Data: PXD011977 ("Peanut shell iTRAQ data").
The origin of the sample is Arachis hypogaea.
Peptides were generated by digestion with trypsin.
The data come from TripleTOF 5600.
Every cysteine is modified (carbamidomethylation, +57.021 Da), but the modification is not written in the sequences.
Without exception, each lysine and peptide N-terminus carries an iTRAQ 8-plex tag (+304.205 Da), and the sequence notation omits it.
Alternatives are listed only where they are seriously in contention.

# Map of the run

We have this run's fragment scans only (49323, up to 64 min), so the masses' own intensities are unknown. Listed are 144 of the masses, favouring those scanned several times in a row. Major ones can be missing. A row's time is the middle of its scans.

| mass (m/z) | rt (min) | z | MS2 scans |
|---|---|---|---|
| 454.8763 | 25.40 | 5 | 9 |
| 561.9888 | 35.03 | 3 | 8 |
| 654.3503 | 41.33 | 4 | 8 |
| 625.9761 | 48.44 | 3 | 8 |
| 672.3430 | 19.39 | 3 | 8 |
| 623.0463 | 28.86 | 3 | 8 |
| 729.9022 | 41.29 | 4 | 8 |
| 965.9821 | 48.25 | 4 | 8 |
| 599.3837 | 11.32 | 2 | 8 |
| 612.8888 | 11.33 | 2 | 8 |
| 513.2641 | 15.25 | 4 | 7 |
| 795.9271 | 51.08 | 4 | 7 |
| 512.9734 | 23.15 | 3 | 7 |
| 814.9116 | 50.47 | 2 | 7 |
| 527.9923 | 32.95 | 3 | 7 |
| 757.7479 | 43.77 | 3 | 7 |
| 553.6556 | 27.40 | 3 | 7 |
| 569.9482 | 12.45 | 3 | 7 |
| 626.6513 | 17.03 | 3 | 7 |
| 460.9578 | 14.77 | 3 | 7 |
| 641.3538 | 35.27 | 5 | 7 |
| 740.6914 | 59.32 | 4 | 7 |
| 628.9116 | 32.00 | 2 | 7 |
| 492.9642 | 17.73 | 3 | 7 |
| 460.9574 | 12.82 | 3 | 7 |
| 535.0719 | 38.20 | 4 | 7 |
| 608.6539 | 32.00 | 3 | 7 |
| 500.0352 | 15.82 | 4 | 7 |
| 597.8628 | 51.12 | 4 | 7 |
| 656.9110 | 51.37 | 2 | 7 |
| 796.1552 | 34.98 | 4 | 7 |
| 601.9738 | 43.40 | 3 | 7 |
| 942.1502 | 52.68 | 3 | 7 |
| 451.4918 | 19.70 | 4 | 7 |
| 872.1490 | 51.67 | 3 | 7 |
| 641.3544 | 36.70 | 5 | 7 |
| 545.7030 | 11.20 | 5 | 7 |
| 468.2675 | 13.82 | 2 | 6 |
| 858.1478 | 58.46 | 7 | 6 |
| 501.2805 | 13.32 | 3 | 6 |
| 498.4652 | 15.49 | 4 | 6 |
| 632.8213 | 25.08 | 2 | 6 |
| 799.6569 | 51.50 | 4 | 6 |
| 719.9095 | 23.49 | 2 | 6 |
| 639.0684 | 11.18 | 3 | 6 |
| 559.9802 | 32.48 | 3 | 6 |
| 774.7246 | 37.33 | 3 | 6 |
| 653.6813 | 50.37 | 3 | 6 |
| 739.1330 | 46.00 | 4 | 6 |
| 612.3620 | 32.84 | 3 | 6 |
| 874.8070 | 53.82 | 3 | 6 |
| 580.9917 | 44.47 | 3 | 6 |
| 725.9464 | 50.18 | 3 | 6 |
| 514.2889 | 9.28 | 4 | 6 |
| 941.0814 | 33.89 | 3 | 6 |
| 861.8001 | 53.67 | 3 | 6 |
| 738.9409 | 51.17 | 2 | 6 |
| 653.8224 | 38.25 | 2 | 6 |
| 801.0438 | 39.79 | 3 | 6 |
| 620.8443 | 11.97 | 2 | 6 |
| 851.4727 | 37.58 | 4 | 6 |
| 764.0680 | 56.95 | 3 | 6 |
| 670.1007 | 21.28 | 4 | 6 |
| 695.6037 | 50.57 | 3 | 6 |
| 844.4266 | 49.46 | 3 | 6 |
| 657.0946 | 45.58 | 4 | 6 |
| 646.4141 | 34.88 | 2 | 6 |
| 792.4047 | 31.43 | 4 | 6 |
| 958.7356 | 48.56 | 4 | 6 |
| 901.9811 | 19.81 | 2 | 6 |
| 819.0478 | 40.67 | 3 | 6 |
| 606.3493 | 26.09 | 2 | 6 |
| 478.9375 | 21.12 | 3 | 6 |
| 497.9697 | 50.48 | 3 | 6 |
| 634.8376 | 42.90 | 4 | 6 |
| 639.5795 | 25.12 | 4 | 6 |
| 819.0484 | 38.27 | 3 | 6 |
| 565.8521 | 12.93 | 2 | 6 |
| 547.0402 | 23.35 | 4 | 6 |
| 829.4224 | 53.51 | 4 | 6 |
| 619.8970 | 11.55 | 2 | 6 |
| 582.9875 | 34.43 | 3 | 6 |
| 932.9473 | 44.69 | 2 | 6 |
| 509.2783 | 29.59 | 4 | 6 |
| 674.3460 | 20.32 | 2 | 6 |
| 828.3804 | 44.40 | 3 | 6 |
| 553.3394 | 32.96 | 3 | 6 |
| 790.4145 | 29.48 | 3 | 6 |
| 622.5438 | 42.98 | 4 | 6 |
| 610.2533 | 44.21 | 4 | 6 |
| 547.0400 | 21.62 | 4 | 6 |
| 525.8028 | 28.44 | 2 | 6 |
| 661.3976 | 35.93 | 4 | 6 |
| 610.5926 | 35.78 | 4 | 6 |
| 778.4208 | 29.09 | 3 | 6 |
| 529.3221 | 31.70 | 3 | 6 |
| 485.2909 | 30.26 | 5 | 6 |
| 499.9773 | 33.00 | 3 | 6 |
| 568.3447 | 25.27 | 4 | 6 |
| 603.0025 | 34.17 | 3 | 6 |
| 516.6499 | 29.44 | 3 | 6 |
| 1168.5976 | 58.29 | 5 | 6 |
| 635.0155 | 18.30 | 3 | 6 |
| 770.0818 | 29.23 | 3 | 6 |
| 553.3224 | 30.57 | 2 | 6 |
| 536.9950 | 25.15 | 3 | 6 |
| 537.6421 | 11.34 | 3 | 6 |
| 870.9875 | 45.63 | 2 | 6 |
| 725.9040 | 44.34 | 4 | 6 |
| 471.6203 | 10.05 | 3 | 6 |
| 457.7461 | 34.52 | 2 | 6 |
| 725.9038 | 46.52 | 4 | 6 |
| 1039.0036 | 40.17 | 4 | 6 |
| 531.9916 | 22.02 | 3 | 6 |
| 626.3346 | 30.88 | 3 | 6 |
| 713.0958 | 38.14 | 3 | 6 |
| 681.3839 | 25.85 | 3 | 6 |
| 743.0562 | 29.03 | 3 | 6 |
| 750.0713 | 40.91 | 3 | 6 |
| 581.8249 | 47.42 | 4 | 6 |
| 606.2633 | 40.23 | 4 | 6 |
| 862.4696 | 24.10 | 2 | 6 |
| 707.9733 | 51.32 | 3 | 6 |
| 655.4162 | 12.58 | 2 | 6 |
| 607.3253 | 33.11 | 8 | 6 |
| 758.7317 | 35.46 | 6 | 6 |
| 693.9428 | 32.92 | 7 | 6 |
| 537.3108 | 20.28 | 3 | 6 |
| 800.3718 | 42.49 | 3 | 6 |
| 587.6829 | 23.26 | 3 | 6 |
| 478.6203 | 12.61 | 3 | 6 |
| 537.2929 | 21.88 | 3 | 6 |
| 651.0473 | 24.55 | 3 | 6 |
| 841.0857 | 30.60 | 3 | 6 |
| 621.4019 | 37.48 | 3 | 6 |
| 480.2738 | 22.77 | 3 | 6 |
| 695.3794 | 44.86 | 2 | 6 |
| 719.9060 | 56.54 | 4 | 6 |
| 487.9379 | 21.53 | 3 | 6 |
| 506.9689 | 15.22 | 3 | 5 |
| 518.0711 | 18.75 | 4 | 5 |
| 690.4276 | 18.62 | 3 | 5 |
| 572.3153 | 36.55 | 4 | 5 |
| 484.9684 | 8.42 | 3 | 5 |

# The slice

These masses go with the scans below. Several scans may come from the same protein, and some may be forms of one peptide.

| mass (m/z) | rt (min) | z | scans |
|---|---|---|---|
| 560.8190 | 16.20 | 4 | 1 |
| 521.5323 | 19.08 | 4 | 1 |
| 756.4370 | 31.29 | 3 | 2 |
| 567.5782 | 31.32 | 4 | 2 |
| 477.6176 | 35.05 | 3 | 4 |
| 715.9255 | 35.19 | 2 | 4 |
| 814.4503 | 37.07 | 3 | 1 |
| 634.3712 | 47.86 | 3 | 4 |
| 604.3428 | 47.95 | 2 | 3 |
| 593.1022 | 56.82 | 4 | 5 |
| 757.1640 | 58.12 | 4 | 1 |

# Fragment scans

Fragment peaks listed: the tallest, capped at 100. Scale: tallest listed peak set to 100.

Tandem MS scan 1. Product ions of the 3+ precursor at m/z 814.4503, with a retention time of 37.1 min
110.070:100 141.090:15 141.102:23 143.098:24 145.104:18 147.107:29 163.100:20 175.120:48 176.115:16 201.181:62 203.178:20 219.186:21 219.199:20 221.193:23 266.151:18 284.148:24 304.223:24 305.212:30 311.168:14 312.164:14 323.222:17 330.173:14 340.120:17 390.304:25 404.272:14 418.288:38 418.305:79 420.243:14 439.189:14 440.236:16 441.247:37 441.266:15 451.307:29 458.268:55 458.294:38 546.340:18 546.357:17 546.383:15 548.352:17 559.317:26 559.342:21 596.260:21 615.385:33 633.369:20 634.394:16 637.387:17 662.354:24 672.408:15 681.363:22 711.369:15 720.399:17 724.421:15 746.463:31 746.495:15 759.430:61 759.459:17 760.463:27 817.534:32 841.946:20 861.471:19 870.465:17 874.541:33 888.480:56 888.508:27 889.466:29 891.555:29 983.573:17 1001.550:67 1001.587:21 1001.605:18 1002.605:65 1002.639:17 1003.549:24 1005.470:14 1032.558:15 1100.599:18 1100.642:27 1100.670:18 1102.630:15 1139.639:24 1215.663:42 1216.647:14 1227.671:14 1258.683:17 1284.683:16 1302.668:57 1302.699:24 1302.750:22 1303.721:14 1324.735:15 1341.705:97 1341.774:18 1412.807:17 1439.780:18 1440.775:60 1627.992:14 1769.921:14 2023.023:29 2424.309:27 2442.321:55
Call: IQSLAGQHSDVLESLTPSVR
ID confidence: almost certain
Source protein: Nucleosome assembly protein (Ahy_A01g001634, A0A445EPA3)
Annotation: 175.120 (y1) | 458.268 (y4) | 559.317 (y5) | 672.408 (y6) | 759.430 (y7) | 888.480 (y8) | 1001.550 (y9) | 1100.642 (y10) | 1215.663 (y11) | 1302.699 (y12) | 418.305 (b1) | 546.357 (b2) | 746.463 (b4) | 874.541 (b6) | 1002.605 (b7) | 1139.639 (b8) | 1341.705 (b10) | 1440.775 (b11) | 841.946 (b13++) | 1769.921 (b14) | 441.247 (y4-NH3) | 870.465 (y8-H2O) | 1284.683 (y12-H2O) | 711.369 (y13-H2O++) | 615.385 (b3-H2O) | 662.354 (b10-H2O++) | 1032.558 (b17-NH3++) | 390.304 (a1) | 110.070 (immonium H) | 305.212 (cleaved tag)

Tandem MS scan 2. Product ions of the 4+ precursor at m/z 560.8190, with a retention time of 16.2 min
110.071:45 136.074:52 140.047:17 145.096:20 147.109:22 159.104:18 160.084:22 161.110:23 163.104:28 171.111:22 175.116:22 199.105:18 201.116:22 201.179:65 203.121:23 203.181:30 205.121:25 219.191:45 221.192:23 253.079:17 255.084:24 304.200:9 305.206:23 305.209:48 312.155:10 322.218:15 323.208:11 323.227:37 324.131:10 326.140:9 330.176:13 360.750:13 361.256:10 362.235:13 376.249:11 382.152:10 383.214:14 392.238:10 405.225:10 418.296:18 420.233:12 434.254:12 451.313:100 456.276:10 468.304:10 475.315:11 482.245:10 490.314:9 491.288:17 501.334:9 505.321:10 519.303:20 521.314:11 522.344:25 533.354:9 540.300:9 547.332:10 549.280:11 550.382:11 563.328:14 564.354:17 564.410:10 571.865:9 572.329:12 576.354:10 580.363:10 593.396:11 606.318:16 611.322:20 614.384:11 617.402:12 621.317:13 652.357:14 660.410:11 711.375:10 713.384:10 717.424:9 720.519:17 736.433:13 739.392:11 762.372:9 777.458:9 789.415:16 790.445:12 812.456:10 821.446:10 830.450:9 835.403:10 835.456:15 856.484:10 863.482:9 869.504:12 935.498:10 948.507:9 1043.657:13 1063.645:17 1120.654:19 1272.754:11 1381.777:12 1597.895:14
Call: not identified

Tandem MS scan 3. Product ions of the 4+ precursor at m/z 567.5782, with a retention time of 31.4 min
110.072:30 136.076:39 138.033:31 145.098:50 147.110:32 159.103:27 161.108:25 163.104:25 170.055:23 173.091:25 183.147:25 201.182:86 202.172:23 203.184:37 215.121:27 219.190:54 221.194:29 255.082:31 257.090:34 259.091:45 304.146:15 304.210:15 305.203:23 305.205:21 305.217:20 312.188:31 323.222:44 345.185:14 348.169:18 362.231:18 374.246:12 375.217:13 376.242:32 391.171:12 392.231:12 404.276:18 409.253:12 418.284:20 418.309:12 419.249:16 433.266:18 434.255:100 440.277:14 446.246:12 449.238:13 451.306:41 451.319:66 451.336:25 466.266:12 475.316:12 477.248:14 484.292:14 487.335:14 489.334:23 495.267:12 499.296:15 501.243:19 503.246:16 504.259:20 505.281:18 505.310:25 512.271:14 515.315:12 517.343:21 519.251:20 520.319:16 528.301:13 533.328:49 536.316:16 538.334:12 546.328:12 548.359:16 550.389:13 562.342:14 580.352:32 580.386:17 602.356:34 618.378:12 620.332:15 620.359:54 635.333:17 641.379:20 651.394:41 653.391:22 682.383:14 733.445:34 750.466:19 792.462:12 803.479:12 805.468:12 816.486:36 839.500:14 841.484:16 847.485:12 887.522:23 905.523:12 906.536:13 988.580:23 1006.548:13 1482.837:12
Call: EVSLTATPLTAEVAEK
ID confidence: almost certain
Source protein: Enoyl-CoA hydratase (Ahy_A01g001081, A0A445AWI9)
Annotation: 451.319 (y1) | 580.352 (y2) | 651.394 (y3) | 750.466 (y4) | 434.255 (b1) | 533.328 (b2) | 620.359 (b3) | 733.445 (b4) | 905.523 (b6) | 562.342 (y2-H2O) | 515.315 (b2-H2O) | 602.356 (b3-H2O) | 816.486 (b5-H2O) | 887.522 (b6-H2O) | 988.580 (b7-H2O) | 512.271 (PLTAE internal)

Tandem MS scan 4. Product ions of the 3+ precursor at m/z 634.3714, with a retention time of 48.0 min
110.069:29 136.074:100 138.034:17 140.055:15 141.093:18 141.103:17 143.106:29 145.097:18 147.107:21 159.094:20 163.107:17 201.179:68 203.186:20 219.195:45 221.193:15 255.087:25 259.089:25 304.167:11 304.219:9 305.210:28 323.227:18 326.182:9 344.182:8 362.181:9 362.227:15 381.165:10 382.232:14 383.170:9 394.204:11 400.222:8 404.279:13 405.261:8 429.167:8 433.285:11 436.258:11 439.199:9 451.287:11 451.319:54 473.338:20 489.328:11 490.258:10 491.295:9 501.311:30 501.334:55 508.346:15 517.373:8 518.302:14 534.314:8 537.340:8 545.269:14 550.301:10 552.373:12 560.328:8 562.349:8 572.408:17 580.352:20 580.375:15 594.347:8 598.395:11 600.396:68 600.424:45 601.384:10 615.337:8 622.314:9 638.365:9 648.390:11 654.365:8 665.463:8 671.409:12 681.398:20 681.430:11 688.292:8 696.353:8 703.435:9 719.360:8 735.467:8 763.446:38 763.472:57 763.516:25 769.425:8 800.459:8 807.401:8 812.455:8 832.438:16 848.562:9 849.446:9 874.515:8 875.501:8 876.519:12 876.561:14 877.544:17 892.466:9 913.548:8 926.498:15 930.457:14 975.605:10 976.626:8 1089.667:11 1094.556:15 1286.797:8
Call: PVVYLVNMTEK
ID confidence: almost certain
Source protein: Obg-like ATPase 1 (Ahy_B04g069871, A0A444ZDX5)
Annotation: 451.319 (y1) | 580.352 (y2) | 681.398 (y3) | 812.455 (y4) | 926.498 (y5) | 501.334 (b2) | 600.396 (b3) | 763.472 (b4) | 876.561 (b5) | 975.605 (b6) | 1089.667 (b7) | 562.349 (y2-H2O) | 473.338 (a2) | 572.408 (a3) | 735.467 (a4) | 136.074 (immonium Y)

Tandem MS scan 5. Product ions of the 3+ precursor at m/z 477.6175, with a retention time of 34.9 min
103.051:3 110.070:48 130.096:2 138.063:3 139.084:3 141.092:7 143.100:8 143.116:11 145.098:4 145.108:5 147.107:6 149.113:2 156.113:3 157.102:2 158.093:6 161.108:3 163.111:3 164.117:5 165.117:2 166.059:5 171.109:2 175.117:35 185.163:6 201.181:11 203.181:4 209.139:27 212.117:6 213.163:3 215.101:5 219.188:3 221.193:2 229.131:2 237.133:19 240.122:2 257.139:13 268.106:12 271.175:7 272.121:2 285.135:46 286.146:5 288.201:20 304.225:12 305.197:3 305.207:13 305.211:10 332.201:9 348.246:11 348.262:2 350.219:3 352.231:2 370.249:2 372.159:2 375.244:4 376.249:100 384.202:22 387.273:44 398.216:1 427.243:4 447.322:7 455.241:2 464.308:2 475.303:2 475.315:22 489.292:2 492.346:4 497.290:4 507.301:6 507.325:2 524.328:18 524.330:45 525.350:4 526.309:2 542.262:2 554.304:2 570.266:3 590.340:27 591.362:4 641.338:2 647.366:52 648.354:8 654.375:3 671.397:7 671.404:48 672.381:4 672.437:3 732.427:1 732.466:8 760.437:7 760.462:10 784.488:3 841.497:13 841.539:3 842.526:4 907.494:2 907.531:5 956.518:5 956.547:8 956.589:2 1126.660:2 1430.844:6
Call: AVDGIFHVLR
ID confidence: almost certain
Source protein: Obg-like ATPase 1 (Ahy_B04g069871, A0A444ZDX5)
Annotation: 175.117 (y1) | 288.201 (y2) | 387.273 (y3) | 524.330 (y4) | 671.397 (y5) | 784.488 (y6) | 841.497 (y7) | 956.518 (y8) | 376.249 (b1) | 475.315 (b2) | 590.340 (b3) | 647.366 (b4) | 760.462 (b5) | 907.531 (b6) | 158.093 (y1-NH3) | 271.175 (y2-NH3) | 370.249 (y3-NH3) | 507.301 (y4-NH3) | 654.375 (y5-NH3) | 348.262 (a1) | 447.322 (a2) | 1430.844 (precursor) | 209.139 (HV-CO internal) | 215.101 (VD internal) | 237.133 (HV internal) | 257.139 (FH-CO internal) | 272.121 (VDG internal) | 285.135 (FH internal) | 350.219 (HVL internal) | 384.202 (FHV internal) | 398.216 (IFH internal) | 455.241 (GIFH internal) | 497.290 (IFHV internal) | 110.070 (immonium H) | 305.211 (cleaved tag)

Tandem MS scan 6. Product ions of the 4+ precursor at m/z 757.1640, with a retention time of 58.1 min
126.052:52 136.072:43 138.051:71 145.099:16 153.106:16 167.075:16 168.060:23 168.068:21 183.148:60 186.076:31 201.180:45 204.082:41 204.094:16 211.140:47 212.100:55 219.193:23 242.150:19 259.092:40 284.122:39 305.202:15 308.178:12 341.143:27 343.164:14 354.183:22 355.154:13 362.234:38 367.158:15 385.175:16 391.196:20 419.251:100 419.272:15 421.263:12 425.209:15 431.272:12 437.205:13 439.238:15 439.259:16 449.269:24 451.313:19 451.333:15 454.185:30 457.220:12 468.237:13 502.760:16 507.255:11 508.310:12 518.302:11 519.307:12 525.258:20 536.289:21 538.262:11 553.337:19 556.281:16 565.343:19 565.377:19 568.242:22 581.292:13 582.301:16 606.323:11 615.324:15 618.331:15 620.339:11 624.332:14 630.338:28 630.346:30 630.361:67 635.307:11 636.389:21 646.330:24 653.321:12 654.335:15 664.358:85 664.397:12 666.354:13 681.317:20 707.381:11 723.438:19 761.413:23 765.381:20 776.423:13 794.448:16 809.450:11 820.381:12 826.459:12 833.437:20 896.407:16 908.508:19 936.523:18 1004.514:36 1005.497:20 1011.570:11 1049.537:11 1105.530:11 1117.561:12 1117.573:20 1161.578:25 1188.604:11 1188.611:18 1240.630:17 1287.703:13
Call: no peptide assigned

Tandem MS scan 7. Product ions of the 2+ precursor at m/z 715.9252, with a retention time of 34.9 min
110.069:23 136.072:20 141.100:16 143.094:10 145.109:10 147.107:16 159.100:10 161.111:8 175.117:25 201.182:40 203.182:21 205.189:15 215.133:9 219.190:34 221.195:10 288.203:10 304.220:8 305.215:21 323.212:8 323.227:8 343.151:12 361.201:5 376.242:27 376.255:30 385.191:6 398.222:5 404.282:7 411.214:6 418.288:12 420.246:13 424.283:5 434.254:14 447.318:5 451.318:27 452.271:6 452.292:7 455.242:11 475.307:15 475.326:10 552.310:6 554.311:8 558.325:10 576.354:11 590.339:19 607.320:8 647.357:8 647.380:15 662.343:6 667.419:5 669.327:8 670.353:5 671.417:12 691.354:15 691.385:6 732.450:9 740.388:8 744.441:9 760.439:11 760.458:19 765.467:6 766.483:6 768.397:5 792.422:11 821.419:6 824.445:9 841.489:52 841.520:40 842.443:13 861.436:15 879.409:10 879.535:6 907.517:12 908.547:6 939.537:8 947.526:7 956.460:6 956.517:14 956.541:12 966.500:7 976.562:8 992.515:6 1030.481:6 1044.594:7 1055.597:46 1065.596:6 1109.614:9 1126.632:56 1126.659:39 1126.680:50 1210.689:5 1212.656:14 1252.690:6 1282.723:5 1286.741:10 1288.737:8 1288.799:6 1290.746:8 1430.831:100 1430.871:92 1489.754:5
Same neutral mass as scan 5, in a different charge state and at about the same time. Shared peaks include scan 5's b2, b3, b4, b5, b6, y1, y2 and y7.
Call: AVDGIFHVLR
ID confidence: almost certain
Source protein: Obg-like ATPase 1 (Ahy_B04g069871, A0A444ZDX5)
Annotation: 175.117 (y1) | 288.203 (y2) | 841.489 (y7) | 956.541 (y8) | 1055.597 (y9) | 376.255 (b1) | 475.326 (b2) | 590.339 (b3) | 647.357 (b4) | 760.458 (b5) | 907.517 (b6) | 1044.594 (b7) | 447.318 (a2) | 732.450 (a5) | 1430.831 (precursor) | 110.069 (immonium H) | 305.215 (cleaved tag)

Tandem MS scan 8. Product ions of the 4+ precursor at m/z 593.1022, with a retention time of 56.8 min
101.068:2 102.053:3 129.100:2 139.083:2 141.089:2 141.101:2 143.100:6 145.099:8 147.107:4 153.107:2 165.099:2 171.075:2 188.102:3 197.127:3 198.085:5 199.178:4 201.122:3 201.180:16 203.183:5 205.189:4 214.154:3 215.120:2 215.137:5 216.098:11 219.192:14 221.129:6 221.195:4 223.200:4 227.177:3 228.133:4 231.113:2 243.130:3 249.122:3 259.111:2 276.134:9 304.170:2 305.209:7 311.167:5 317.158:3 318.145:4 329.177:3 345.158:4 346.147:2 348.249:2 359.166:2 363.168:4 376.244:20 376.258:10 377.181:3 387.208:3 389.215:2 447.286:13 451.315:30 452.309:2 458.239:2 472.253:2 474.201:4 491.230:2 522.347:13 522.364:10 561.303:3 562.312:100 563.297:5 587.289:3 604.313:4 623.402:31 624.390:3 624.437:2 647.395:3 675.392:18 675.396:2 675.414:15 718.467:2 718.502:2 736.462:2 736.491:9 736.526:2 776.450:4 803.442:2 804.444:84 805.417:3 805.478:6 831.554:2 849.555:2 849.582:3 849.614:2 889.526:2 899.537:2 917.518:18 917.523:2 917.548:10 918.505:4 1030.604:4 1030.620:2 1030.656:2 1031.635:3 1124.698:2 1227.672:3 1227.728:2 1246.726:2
Call: AADIEIINTFQLLTAK
ID confidence: almost certain
Source protein: Obg-like ATPase 1 (Ahy_B04g069871, A0A444ZDX5)
Annotation: 451.315 (y1) | 522.347 (y2) | 623.402 (y3) | 736.491 (y4) | 1124.698 (y7) | 376.244 (b1) | 447.286 (b2) | 562.312 (b3) | 675.396 (b4) | 804.444 (b5) | 917.523 (b6) | 1030.604 (b7) | 718.467 (y4-H2O) | 831.554 (y5-H2O) | 1227.672 (b9-H2O) | 348.249 (a1) | 889.526 (a6) | 188.102 (NT-CO internal) | 197.127 (LT-H2O internal) | 199.178 (II-CO internal) | 215.137 (LT internal) | 216.098 (NT internal) | 221.129 (TF-CO internal) | 227.177 (II internal) | 228.133 (IN internal) | 231.113 (TF-H2O internal) | 249.122 (TF internal) | 276.134 (FQ internal) | 345.158 (NTF-H2O internal) | 363.168 (NTF internal) | 377.181 (TFQ internal) | 389.215 (FQL internal)

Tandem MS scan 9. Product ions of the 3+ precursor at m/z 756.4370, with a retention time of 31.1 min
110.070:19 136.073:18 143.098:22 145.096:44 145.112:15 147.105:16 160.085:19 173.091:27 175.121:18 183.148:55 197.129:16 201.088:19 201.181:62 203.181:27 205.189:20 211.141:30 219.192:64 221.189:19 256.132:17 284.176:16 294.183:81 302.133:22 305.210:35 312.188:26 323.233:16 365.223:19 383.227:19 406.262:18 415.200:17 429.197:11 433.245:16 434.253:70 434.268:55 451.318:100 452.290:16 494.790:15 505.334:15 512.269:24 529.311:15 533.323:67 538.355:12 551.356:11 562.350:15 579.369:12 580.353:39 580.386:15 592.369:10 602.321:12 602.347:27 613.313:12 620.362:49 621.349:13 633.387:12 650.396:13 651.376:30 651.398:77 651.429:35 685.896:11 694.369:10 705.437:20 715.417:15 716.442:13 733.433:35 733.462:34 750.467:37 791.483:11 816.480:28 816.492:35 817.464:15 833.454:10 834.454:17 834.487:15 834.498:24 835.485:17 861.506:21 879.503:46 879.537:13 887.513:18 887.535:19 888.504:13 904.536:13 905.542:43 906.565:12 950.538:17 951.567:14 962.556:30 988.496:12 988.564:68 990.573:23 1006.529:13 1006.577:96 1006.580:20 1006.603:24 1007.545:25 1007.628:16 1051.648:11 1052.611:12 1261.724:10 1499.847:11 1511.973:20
Same neutral mass as scan 3, at another charge and at about the same time. Recurring here: that scan's b2, b3, b4, b6, y1, y2, y3 and y4.
Call: EVSLTATPLTAEVAEK
ID confidence: almost certain
Source protein: Enoyl-CoA hydratase (Ahy_A01g001081, A0A445AWI9)
Annotation: 451.318 (y1) | 580.353 (y2) | 651.398 (y3) | 750.467 (y4) | 879.503 (y5) | 950.538 (y6) | 1261.724 (y9) | 434.253 (b1) | 533.323 (b2) | 620.362 (b3) | 733.433 (b4) | 834.487 (b5) | 905.542 (b6) | 1006.577 (b7) | 562.350 (y2-H2O) | 633.387 (y3-H2O) | 861.506 (y5-H2O) | 602.347 (b3-H2O) | 715.417 (b4-H2O) | 816.480 (b5-H2O) | 887.513 (b6-H2O) | 988.564 (b7-H2O) | 1499.847 (b12-H2O) | 406.262 (a1) | 505.334 (a2) | 592.369 (a3) | 302.133 (TAE internal) | 383.227 (ATPL internal) | 429.197 (EVAE internal) | 512.269 (PLTAE internal) | 305.210 (cleaved tag)

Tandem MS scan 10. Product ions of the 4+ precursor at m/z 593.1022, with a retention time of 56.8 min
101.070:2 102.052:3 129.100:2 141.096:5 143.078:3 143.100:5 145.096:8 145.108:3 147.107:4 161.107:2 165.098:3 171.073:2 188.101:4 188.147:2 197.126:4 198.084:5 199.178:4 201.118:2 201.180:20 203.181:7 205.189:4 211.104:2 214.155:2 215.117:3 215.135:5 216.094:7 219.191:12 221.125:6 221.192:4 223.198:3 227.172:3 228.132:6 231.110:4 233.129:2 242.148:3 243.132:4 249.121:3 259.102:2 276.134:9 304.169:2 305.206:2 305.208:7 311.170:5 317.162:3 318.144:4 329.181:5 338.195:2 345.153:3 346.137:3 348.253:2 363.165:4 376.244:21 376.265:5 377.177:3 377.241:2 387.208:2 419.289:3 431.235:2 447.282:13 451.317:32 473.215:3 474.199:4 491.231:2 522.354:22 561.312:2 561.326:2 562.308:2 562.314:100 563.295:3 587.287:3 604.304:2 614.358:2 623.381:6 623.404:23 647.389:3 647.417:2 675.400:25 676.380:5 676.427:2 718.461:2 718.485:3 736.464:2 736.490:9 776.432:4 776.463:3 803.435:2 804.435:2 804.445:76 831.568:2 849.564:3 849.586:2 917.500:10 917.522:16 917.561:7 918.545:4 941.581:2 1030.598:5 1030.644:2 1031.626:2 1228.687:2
The same precursor as scan 8 and at about the same time. The peaks in common include scan 8's b4, b5, b6, b7, y1, y2, y3 and y4.
Call: AADIEIINTFQLLTAK
ID confidence: almost certain
Source protein: Obg-like ATPase 1 (Ahy_B04g069871, A0A444ZDX5)
Annotation: 451.317 (y1) | 522.354 (y2) | 623.404 (y3) | 736.490 (y4) | 849.564 (y5) | 376.244 (b1) | 447.282 (b2) | 562.314 (b3) | 675.400 (b4) | 804.445 (b5) | 917.522 (b6) | 1030.598 (b7) | 718.485 (y4-H2O) | 831.568 (y5-H2O) | 1228.687 (b9-NH3) | 348.253 (a1) | 419.289 (a2) | 214.155 (QL-CO internal) | 228.132 (IN internal) | 231.110 (TF-H2O internal) | 242.148 (QL internal) | 243.132 (IE internal) | 249.121 (TF internal) | 276.134 (FQ internal) | 311.170 (INT-H2O internal) | 329.181 (INT internal) | 345.153 (NTF-H2O internal) | 363.165 (NTF internal) | 101.070 (immonium Q)

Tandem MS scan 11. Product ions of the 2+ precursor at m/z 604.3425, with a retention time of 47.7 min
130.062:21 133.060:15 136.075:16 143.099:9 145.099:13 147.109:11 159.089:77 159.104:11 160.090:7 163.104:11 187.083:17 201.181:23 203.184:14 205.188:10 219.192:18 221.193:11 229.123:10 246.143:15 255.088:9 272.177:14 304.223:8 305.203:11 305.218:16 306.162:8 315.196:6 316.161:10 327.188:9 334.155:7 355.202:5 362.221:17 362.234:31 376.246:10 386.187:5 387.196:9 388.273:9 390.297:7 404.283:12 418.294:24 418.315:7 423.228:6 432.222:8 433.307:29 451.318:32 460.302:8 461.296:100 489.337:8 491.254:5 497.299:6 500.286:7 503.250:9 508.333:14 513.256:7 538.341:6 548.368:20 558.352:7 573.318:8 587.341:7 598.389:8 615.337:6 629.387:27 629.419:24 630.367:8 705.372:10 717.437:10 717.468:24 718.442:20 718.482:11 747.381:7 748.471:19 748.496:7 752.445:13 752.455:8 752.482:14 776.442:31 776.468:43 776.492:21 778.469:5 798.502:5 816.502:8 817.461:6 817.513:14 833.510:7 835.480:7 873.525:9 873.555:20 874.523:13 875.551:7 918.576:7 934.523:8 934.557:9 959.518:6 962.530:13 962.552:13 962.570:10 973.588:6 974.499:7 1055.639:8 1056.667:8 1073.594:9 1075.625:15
Call: GVPAFWLN
ID confidence: almost certain
Source protein: Nucleosome assembly protein (Ahy_A01g001634, A0A445EPA3)
Annotation: 133.060 (y1) | 246.143 (y2) | 432.222 (y3) | 747.381 (y6) | 362.234 (b1) | 461.296 (b2) | 558.352 (b3) | 629.387 (b4) | 776.468 (b5) | 962.530 (b6) | 1075.625 (b7) | 433.307 (a2) | 316.161 (PAF internal) | 159.089 (immonium W)

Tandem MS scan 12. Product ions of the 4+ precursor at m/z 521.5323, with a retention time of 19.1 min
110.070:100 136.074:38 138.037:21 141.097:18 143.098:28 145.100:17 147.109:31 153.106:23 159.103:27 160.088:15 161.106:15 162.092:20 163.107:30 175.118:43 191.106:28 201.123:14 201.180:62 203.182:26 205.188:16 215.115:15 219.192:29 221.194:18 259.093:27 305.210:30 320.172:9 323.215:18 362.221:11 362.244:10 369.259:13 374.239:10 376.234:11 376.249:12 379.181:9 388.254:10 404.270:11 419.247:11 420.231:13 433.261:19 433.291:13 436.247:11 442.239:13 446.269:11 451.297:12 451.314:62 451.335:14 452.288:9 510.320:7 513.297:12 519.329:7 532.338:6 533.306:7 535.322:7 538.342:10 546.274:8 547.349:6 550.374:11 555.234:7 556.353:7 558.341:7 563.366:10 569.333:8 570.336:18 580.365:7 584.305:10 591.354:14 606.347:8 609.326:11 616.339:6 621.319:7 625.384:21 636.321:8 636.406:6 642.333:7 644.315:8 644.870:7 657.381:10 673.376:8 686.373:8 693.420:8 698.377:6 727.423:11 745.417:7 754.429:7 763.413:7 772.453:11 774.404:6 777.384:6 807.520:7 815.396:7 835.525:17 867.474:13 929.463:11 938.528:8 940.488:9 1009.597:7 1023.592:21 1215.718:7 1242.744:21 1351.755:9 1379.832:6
Call: GAHQGQGLGNSFLSHIR
ID confidence: highly likely
Source protein: Obg-like ATPase 1 (Ahy_B04g069871, A0A444ZDX5)
Annotation: 175.118 (y1) | 625.384 (y5) | 772.453 (y6) | 570.336 (b3) | 698.377 (b4) | 442.239 (b6++) | 940.488 (b7) | 754.429 (y6-H2O) | 110.070 (immonium H)

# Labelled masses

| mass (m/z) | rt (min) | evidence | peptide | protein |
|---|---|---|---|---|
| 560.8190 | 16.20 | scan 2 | not assigned | - |
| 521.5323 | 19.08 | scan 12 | GAHQGQGLGNSFLSHIR | Obg-like ATPase 1 (A0A444ZDX5) |
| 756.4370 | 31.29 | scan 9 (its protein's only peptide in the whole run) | EVSLTATPLTAEVAEK | Enoyl-CoA hydratase (A0A445AWI9) (rests on one peptide) |
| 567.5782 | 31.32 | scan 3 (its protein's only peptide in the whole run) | EVSLTATPLTAEVAEK | Enoyl-CoA hydratase (A0A445AWI9) (rests on one peptide) |
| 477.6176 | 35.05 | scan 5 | AVDGIFHVLR | Obg-like ATPase 1 (A0A444ZDX5) |
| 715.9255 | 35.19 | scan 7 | AVDGIFHVLR | Obg-like ATPase 1 (A0A444ZDX5) |
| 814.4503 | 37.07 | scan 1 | IQSLAGQHSDVLESLTPSVR | Nucleosome assembly protein (A0A445EPA3) |
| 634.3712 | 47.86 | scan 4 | PVVYLVNMTEK | Obg-like ATPase 1 (A0A444ZDX5) |
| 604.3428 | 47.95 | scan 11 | GVPAFWLN | Nucleosome assembly protein (A0A445EPA3) |
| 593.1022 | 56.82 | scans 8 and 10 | AADIEIINTFQLLTAK | Obg-like ATPase 1 (A0A444ZDX5) |
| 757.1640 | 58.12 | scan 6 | not assigned | - |

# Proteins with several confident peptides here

- Scans 1 and 11: 2 peptides of Nucleosome assembly protein (Ahy_A01g001634, A0A445EPA3). These scans cover residues 33-52 and 122-129 of its 357 residues.
- Scans 4, 5, 7, 8, 10 and 12: 4 peptides of Obg-like ATPase 1 (Ahy_B04g069871, A0A444ZDX5). These scans cover residues 101-127 and 208-234 of its 394 residues.